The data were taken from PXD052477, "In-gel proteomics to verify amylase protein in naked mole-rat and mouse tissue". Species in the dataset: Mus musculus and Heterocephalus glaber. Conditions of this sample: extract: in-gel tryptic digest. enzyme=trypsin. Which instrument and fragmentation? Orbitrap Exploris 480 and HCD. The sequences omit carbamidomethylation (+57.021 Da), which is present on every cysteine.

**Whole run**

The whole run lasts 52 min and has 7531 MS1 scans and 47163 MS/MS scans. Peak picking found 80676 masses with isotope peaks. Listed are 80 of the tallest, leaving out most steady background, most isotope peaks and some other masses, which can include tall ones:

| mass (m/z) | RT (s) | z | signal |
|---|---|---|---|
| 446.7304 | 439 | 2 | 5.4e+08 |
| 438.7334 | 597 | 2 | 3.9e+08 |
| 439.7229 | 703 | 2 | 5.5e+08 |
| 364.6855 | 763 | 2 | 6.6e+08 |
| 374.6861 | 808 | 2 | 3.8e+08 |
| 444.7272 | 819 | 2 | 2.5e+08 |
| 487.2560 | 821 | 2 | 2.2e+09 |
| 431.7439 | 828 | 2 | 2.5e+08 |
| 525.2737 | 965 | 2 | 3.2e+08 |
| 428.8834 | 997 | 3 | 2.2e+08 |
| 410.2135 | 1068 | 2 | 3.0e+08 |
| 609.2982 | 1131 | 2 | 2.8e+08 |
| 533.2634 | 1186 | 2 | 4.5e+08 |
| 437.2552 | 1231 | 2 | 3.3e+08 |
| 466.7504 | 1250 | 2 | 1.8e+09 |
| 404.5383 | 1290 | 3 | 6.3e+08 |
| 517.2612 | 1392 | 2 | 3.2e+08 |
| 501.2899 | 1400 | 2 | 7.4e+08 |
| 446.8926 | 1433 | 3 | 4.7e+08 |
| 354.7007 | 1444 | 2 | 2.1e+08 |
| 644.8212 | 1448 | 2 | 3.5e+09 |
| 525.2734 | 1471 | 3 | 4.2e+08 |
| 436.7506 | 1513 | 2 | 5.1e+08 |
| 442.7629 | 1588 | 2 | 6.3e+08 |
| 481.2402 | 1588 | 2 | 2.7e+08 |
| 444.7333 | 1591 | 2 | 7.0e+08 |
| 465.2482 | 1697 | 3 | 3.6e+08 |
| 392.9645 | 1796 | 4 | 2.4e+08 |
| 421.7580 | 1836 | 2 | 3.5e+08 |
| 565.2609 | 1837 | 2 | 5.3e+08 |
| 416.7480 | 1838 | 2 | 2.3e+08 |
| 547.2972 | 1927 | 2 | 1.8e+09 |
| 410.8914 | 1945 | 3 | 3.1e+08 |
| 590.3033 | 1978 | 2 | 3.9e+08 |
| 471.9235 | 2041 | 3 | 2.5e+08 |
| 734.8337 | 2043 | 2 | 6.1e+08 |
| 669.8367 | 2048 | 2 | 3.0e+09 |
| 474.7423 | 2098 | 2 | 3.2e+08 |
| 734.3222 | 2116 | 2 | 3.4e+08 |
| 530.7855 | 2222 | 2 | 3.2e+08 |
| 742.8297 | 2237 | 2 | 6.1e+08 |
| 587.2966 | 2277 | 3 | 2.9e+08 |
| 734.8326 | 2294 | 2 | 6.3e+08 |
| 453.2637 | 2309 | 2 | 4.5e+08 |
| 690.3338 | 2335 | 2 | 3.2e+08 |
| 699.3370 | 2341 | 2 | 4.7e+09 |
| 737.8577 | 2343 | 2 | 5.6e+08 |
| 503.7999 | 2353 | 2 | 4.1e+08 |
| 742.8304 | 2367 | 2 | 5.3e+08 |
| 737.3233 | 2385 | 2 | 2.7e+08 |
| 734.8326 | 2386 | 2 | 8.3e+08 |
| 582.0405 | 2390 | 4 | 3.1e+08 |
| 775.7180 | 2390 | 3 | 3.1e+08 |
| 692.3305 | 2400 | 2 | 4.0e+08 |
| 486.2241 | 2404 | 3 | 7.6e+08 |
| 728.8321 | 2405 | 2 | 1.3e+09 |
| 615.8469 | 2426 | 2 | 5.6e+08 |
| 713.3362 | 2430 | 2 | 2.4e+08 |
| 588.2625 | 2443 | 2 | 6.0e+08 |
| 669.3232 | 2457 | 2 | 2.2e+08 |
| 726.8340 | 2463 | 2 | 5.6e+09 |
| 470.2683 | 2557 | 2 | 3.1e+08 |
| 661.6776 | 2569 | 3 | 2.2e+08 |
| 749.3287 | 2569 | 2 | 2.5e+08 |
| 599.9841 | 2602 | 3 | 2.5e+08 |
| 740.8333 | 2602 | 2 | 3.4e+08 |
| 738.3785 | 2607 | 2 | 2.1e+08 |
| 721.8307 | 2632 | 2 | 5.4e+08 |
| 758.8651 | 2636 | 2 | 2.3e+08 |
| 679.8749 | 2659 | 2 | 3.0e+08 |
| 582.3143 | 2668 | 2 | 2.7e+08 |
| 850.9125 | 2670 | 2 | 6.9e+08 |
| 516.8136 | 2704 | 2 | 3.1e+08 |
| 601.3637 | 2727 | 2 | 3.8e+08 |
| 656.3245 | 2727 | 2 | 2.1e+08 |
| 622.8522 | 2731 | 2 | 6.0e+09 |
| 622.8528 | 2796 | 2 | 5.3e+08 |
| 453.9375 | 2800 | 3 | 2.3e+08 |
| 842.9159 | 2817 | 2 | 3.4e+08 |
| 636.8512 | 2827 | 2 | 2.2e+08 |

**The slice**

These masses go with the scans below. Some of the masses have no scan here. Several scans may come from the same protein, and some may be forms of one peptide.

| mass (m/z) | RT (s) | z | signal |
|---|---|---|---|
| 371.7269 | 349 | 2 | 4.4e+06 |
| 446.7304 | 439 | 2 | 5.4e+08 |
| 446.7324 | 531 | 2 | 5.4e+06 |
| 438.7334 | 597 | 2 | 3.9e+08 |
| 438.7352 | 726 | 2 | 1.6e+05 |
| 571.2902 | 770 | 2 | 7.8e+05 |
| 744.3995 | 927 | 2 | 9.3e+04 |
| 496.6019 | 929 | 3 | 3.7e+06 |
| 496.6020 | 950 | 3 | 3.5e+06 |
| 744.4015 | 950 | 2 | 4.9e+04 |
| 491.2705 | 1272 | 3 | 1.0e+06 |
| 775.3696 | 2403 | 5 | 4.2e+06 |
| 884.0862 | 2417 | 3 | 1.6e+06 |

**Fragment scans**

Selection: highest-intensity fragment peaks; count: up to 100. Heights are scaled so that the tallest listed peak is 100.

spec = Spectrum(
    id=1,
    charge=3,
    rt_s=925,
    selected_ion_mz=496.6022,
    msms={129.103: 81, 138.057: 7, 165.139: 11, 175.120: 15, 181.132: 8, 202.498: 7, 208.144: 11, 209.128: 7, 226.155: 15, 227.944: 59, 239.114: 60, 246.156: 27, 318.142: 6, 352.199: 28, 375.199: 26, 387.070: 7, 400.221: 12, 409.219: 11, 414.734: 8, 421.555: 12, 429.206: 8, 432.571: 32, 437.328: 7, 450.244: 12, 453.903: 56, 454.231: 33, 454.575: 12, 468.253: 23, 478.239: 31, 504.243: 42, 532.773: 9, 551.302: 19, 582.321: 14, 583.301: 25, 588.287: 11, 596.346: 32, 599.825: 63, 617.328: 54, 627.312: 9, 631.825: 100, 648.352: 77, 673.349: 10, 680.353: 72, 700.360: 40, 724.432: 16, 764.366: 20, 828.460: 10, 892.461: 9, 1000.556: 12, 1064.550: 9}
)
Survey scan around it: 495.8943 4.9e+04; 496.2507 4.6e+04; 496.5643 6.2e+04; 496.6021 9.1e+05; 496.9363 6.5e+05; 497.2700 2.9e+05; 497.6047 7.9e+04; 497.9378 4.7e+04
What each peak is:
- y(1) +R, 175.120
- y(2) +A, 246.156
- y(3) +E, 375.199
- y(4) +E, 504.243
- y(5) +I, 617.328
- y(6) +M[+15.9949], 764.366
- y(7) +K, 892.461
- y(9) +TA, 1064.550
- y(9)²⁺, 532.773
- y(10)²⁺ +T, 583.301
- y(11)²⁺ +P, 631.825
- y(11)³⁺, 421.555
- y(12)²⁺ +P, 680.353
- y(12)³⁺, 453.903
- b(2) +KP, 226.155
- b(6), 596.346
- b(7) +K, 724.432
- y(6)-CH4SO, 700.360
- y(7)-CH4SO, 828.460
- y(10)-CH4SO²⁺, 551.302
- y(11)-CH4SO²⁺, 599.825
- y(12)-CH4SO²⁺, 648.352
- b(2)-H2O, 208.144
- b(2)-NH3, 209.128
Matches:
- KPPTTAKM[+15.9949]IEEAR - firm

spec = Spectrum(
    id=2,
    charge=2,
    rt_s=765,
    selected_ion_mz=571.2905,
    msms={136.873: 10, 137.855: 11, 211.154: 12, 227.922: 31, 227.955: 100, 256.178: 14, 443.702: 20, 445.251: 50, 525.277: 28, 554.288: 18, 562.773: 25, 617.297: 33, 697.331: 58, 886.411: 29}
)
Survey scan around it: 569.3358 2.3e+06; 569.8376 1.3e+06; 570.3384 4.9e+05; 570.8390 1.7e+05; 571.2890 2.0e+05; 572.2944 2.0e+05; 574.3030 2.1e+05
What each peak is:
- y(5), 445.251
- y(7) +GD, 617.297
- y(10) +PGD, 886.411
- y(10)²⁺, 443.702
- b(2) +RV, 256.178
- b(5) +PGD, 525.277
- b(7) +GD, 697.331
- prec-NH3²⁺, 562.773
Matches:
- RVPGDGDVGGGR - good

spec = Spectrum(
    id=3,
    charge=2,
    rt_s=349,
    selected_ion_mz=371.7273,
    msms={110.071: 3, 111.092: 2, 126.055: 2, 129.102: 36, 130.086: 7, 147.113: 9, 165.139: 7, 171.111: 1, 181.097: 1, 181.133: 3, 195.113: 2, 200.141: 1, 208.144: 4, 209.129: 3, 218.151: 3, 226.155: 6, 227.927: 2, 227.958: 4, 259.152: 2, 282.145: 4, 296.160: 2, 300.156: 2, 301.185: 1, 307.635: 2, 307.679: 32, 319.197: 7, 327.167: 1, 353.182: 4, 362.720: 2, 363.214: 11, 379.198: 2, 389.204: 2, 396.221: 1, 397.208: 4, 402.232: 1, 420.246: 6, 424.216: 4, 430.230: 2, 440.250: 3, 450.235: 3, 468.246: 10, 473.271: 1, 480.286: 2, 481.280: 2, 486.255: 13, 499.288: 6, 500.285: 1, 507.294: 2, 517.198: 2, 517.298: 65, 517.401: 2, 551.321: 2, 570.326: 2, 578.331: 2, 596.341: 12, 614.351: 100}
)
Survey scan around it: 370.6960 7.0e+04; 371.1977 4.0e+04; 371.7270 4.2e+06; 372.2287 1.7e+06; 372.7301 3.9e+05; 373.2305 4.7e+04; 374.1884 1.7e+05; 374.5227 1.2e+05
Compared with scan 1, the neutral mass is about 745.34 Da lighter. Recurring here: scan 1's b(2) and b(6). Moved by the same mass, divided by the ion's charge: scan 1's y(7) to 147.113 (y(1) here), y(9) to 319.197 (y(3) here), y(11)²⁺ to 259.152 (y(5)²⁺ here), y(12)²⁺ to 307.679 (y(6)²⁺ here).
What each peak is:
- y(1) +K, 147.113
- y(2) +A, 218.151
- y(3) +T, 319.197
- y(4) +T, 420.246
- y(5) +P, 517.298
- y(5)²⁺, 259.152
- y(6) +P, 614.351
- y(6)²⁺, 307.679
- b(2) +KP, 226.155
- b(6), 596.341
- y(1)-H2O, 129.102
- y(1)-NH3, 130.086
- y(2)-H2O, 200.141
- y(3)-H2O, 301.185
- y(4)-H2O, 402.232
- y(5)-H2O, 499.288
- b(2)-H2O, 208.144
- b(2)-NH3, 209.129
- b(5)-H2O, 507.294
- b(6)-H2O, 578.331
- prec-H2O²⁺, 362.720
- prec-NH3²⁺, 363.214
- PP internal, 195.113
- PTT-H2O internal, 282.145
- PPT internal, 296.160
- PTT internal, 300.156
- PPTT internal, 397.208
- PPTTA internal, 468.246
Matches:
- KPPTTAK - firm

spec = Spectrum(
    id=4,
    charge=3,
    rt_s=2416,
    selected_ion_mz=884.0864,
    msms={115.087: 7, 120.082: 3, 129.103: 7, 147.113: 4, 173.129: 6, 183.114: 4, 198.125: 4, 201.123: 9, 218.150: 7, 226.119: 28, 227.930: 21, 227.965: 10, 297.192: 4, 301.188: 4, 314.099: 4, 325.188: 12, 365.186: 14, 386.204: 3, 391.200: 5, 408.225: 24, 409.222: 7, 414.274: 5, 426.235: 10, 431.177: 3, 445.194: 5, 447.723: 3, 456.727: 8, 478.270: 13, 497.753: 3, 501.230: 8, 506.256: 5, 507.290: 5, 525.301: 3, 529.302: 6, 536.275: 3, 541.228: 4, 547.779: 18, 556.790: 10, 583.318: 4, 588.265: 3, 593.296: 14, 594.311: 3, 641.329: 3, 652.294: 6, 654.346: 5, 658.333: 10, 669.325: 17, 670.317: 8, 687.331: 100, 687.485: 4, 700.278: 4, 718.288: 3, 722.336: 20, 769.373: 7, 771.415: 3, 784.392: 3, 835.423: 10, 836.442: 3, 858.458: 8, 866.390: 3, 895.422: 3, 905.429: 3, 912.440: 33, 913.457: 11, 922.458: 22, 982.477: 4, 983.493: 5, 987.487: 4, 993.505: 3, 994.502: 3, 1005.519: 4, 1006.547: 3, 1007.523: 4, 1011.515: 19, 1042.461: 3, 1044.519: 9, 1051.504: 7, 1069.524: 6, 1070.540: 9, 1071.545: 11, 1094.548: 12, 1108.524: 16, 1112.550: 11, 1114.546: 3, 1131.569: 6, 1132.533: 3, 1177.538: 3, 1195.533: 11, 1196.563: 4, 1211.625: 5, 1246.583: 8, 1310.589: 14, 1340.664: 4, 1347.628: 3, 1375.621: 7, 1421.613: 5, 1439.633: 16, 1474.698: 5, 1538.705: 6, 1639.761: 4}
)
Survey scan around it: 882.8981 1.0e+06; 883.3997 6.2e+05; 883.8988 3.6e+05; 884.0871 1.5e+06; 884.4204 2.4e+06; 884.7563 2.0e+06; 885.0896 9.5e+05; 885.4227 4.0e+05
What each peak is:
- y(1) +K, 147.113
- y(2) +A, 218.150
- y(3) +M[+15.9949], 365.186
- y(4) +L, 478.270
- y(5) +D, 593.296
- y(6) +E, 722.336
- y(7) +L, 835.423
- y(8) +S, 922.458
- y(9) +E, 1051.504
- y(10) +G, 1108.524
- y(11) +S, 1195.533
- y(12) +D, 1310.589
- y(13) +E, 1439.633
- y(14) +V, 1538.705
- y(15) +T, 1639.761
- y(18)²⁺ +PQV, 982.477
- b(3) +KQE, 386.204
- b(4) +D, 501.230
- b(5) +S, 588.265
- b(6) +V, 687.331
- b(7) +P, 784.392
- b(8) +Q, 912.440
- b(8)²⁺, 456.727
- b(9) +V, 1011.515
- b(9)²⁺, 506.256
- b(10) +T, 1112.550
- b(10)²⁺, 556.790
- b(11) +V, 1211.625
- b(12) +E, 1340.664
- y(1)-H2O, 129.103
- y(2)-NH3, 201.123
- y(3)-CH4SO, 301.188
- y(4)-CH4SO, 414.274
- y(5)-CH4SO, 529.302
- y(8)-CH4SO, 858.458
- y(8)-NH3, 905.429
- y(10)-CH4SO, 1044.519
- y(11)-H2O, 1177.538
- y(12)-CH4SO, 1246.583
- y(13)-CH4SO, 1375.621
- y(13)-H2O, 1421.613
- y(14)-CH4SO, 1474.698
- b(6)-H2O, 669.325
- b(6)-NH3, 670.317
- b(8)-NH3, 895.422
- b(8)-H2O²⁺, 447.723
- b(9)-H2O, 993.505
- b(9)-NH3, 994.502
- b(9)-NH3²⁺, 497.753
- b(10)-H2O, 1094.548
- b(10)-H2O²⁺, 547.779
- PQ-CO internal, 198.125
- PQ internal, 226.119
- VPQ internal, 325.188
- PQVT internal, 426.235
- EDSV internal, 431.177
- TVED internal, 445.194
- PQVTV internal, 525.301
- PQVTVE internal, 654.346
Matches:
- KQEDSVPQVTVEDSGESLEDLM[+15.9949]AK - firm

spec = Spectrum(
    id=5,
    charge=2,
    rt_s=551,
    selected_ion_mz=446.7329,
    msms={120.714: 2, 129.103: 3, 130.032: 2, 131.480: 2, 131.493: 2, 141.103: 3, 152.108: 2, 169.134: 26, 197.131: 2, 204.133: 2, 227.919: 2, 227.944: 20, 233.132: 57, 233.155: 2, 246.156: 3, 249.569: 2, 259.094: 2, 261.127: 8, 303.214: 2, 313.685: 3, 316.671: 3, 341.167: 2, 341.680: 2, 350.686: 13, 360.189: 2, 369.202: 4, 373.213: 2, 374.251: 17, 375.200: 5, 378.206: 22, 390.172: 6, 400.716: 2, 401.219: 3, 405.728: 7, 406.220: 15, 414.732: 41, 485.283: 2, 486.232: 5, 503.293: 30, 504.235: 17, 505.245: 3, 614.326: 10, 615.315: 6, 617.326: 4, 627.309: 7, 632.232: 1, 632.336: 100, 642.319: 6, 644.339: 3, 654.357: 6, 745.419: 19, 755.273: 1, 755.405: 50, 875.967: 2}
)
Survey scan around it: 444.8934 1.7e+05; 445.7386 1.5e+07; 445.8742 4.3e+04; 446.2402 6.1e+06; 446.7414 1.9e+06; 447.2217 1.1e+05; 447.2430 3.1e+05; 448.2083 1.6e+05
What each peak is:
- y(2) +RK, 303.214
- y(3) +A, 374.251
- y(4) +E, 503.293
- y(5) +E, 632.336
- y(5)²⁺, 316.671
- y(6) +I, 745.419
- y(6)²⁺, 373.213
- b(2) +M[+15.9949]I, 261.127
- b(3) +E, 390.172
- y(1)-H2O, 129.103
- y(4)-H2O, 485.283
- y(5)-H2O, 614.326
- y(5)-NH3, 615.315
- b(2)-CH4SO, 197.131
- a(2), 233.132
- prec-CH4SO²⁺, 414.732
- EE internal, 259.094
- EEAR internal, 486.232
Matches:
- M[+15.9949]IEEARK - firm

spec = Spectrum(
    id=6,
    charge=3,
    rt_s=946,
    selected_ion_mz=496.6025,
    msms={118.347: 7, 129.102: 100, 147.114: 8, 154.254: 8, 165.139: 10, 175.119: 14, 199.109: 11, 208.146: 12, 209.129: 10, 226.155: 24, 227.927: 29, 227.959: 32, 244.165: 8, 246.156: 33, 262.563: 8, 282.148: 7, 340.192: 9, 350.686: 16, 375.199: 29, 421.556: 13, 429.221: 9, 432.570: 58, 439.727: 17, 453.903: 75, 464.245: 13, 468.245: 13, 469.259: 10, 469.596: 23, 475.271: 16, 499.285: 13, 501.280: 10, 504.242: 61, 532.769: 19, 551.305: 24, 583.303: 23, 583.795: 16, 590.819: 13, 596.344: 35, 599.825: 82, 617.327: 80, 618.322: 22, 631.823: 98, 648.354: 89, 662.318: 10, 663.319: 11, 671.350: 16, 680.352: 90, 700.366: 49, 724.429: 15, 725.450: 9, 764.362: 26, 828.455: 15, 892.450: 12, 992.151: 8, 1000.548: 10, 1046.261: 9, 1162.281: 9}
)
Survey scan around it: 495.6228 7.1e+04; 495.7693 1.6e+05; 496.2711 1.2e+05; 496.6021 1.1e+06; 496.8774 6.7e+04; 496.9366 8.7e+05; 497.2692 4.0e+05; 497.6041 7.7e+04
The same precursor as scan 1 and at about the same time. Shared peaks include scan 1's y(6), y(7), y(9)²⁺, y(10)²⁺, y(11)²⁺, y(11)³⁺, y(12)²⁺ and y(12)³⁺.
What each peak is:
- y(1) +R, 175.119
- y(2) +A, 246.156
- y(3) +E, 375.199
- y(4) +E, 504.242
- y(5) +I, 617.327
- y(6) +M[+15.9949], 764.362
- y(7) +K, 892.450
- y(9)²⁺ +TA, 532.769
- y(10)²⁺ +T, 583.303
- y(11)²⁺ +P, 631.823
- y(11)³⁺, 421.556
- y(12)²⁺ +P, 680.352
- y(12)³⁺, 453.903
- b(2) +KP, 226.155
- b(6), 596.344
- b(7) +K, 724.429
- y(6)-CH4SO, 700.366
- y(7)-CH4SO, 828.455
- y(9)-CH4SO, 1000.548
- y(11)-CH4SO²⁺, 599.825
- y(12)-CH4SO²⁺, 648.354
- y(12)-H2O²⁺, 671.350
- b(2)-H2O, 208.146
- b(2)-NH3, 209.129
- prec-CH4SO³⁺, 475.271
- PPTTA internal, 468.245
- PTTAK internal, 499.285
Matches:
- KPPTTAKM[+15.9949]IEEAR - firm

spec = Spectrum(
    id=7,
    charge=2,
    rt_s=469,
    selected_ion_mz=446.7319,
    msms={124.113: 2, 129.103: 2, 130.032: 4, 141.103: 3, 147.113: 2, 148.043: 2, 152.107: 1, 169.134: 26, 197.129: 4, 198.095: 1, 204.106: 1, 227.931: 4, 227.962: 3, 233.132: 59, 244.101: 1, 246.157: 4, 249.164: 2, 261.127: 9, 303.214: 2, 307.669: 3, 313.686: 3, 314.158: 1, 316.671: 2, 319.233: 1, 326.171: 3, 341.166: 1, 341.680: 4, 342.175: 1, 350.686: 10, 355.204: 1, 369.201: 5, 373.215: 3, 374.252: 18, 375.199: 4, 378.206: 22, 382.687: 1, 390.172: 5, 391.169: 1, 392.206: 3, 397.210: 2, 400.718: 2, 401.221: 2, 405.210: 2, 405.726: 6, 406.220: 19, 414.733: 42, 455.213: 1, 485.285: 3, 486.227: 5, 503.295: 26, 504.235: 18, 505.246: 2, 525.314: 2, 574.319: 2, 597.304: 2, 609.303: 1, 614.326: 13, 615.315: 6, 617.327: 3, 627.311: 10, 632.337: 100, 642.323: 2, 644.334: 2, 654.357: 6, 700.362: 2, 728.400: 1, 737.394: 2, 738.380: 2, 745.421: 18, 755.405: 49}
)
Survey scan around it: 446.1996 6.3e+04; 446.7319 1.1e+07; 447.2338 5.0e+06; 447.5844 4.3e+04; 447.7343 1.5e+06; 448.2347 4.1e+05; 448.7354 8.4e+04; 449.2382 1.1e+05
Same precursor as scan 5. Shared peaks include that scan's b(3), y(2), y(3), y(4), y(5), y(5)²⁺, y(6) and y(6)²⁺.
What each peak is:
- y(1) +K, 147.113
- y(2) +R, 303.214
- y(3) +A, 374.252
- y(4) +E, 503.295
- y(5) +E, 632.337
- y(5)²⁺, 316.671
- y(6) +I, 745.421
- y(6)²⁺, 373.215
- b(2) +M[+15.9949]I, 261.127
- b(3) +E, 390.172
- y(1)-H2O, 129.103
- y(4)-H2O, 485.285
- y(5)-H2O, 614.326
- y(5)-NH3, 615.315
- y(5)-H2O²⁺, 307.669
- y(6)-NH3, 728.400
- b(2)-CH4SO, 197.129
- b(3)-CH4SO, 326.171
- b(4)-CH4SO, 455.213
- a(2), 233.132
- prec-CH4SO²⁺, 414.733
Matches:
- M[+15.9949]IEEARK - firm

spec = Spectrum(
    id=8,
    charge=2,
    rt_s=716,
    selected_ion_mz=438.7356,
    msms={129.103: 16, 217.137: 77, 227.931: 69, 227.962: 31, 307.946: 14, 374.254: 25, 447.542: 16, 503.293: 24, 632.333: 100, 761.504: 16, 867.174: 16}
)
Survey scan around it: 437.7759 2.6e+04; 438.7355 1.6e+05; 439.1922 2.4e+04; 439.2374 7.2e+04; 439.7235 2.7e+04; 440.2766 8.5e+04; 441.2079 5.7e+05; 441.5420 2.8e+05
Against scan 7, the neutral mass is about 15.99 Da lighter. The peaks in common include scan 7's y(3), y(4) and y(5).
What each peak is:
- y(3) +ARK, 374.254
- y(4) +E, 503.293
- y(5) +E, 632.333
- y(1)-H2O, 129.103
- a(2), 217.137
Matches:
- MIEEARK - firm

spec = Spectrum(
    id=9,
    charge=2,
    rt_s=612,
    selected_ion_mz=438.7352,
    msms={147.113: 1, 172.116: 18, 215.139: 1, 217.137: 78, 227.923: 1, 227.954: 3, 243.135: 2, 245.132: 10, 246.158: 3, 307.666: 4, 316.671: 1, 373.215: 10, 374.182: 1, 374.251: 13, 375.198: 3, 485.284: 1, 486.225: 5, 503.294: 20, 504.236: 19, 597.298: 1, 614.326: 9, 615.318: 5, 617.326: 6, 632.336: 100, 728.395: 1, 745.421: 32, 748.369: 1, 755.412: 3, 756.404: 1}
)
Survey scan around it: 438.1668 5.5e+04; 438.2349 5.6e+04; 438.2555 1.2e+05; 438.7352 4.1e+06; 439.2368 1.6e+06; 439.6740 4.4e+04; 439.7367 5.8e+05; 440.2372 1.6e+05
Same precursor as scan 8, but 2 min earlier. Shared peaks include that scan's y(3), y(4) and y(5).
What each peak is:
- y(1) +K, 147.113
- y(3) +AR, 374.251
- y(4) +E, 503.294
- y(5) +E, 632.336
- y(5)²⁺, 316.671
- y(6) +I, 745.421
- y(6)²⁺, 373.215
- b(2) +MI, 245.132
- y(4)-H2O, 485.284
- y(5)-H2O, 614.326
- y(5)-H2O²⁺, 307.666
- y(6)-NH3, 728.395
- a(2), 217.137
- IE-CO internal, 215.139
- IE internal, 243.135
Matches:
- MIEEARK - firm

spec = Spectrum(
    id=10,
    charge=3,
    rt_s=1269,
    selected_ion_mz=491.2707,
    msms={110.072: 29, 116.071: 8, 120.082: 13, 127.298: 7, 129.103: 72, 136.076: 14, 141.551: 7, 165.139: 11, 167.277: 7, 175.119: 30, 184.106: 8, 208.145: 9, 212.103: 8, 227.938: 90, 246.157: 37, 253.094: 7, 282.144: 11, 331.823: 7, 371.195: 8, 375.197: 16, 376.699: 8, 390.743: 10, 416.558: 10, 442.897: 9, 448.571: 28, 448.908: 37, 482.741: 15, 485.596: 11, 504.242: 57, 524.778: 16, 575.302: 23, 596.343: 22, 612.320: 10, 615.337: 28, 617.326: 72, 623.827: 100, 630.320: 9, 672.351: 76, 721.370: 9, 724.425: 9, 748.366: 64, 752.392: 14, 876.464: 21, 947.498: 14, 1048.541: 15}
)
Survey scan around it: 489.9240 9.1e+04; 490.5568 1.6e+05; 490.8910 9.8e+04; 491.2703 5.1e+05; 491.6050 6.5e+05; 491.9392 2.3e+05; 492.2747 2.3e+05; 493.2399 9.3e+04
Compared with scan 1, the neutral mass is about 15.99 Da lighter. The peaks in common include that scan's b(6), y(1), y(2), y(3), y(4) and y(5). Shifted by that mass, divided by the ion's charge: that scan's y(6) to 748.366, y(7) to 876.464, y(9) to 1048.541, y(9)²⁺ to 524.778, y(10)²⁺ to 575.302.
What each peak is:
- y(1) +R, 175.119
- y(2) +A, 246.157
- y(3) +E, 375.197
- y(4) +E, 504.242
- y(5) +I, 617.326
- y(6) +M, 748.366
- y(7) +K, 876.464
- y(8) +A, 947.498
- y(9) +T, 1048.541
- y(9)²⁺, 524.778
- y(10)²⁺ +T, 575.302
- y(11)²⁺ +P, 623.827
- y(12)²⁺ +P, 672.351
- y(12)³⁺, 448.571
- b(6), 596.343
- b(2)-H2O, 208.145
- prec-NH3³⁺, 485.596
- PTTA internal, 371.195
- y(12)³⁺ 13C, 448.908
Matches:
- KPPTTAKMIEEAR - firm

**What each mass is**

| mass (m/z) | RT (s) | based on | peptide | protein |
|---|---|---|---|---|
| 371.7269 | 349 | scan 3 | KPPTTAK | Glutathione S-transferase (G5BC72) |
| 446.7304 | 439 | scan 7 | M[+15.9949]IEEARK | Glutathione S-transferase (G5BC72) |
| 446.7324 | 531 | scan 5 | M[+15.9949]IEEARK | Glutathione S-transferase (G5BC72) |
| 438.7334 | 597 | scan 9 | MIEEARK | Glutathione S-transferase (G5BC72) |
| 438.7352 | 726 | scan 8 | MIEEARK | Glutathione S-transferase (G5BC72) |
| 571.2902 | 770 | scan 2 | RVPGDGDVGGGR | Uba5 |
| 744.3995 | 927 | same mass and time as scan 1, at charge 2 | KPPTTAKM[+15.9949]IEEAR | Glutathione S-transferase (G5BC72) |
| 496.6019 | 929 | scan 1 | KPPTTAKM[+15.9949]IEEAR | Glutathione S-transferase (G5BC72) |
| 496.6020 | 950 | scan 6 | KPPTTAKM[+15.9949]IEEAR | Glutathione S-transferase (G5BC72) |
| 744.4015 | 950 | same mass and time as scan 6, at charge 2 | KPPTTAKM[+15.9949]IEEAR | Glutathione S-transferase (G5BC72) |
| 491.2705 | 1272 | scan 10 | KPPTTAKMIEEAR | Glutathione S-transferase (G5BC72) |
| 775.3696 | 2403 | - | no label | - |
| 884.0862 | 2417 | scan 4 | KQEDSVPQVTVEDSGESLEDLM[+15.9949]AK | Uba5 |

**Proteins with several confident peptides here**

- Scans 1, 3, 5, 6, 7, 8, 9 and 10: 3 peptides of Glutathione S-transferase (LOC101714852, G5BC72, Heterocephalus glaber). These scans cover residues 205-218 of its 222 residues.
- Scans 2 and 4: 2 peptides of Ubiquitin-like modifier-activating enzyme 5 (Uba5, G5BKR3, Heterocephalus glaber). These scans cover residues 26-37 and 377-400 of its 404 residues.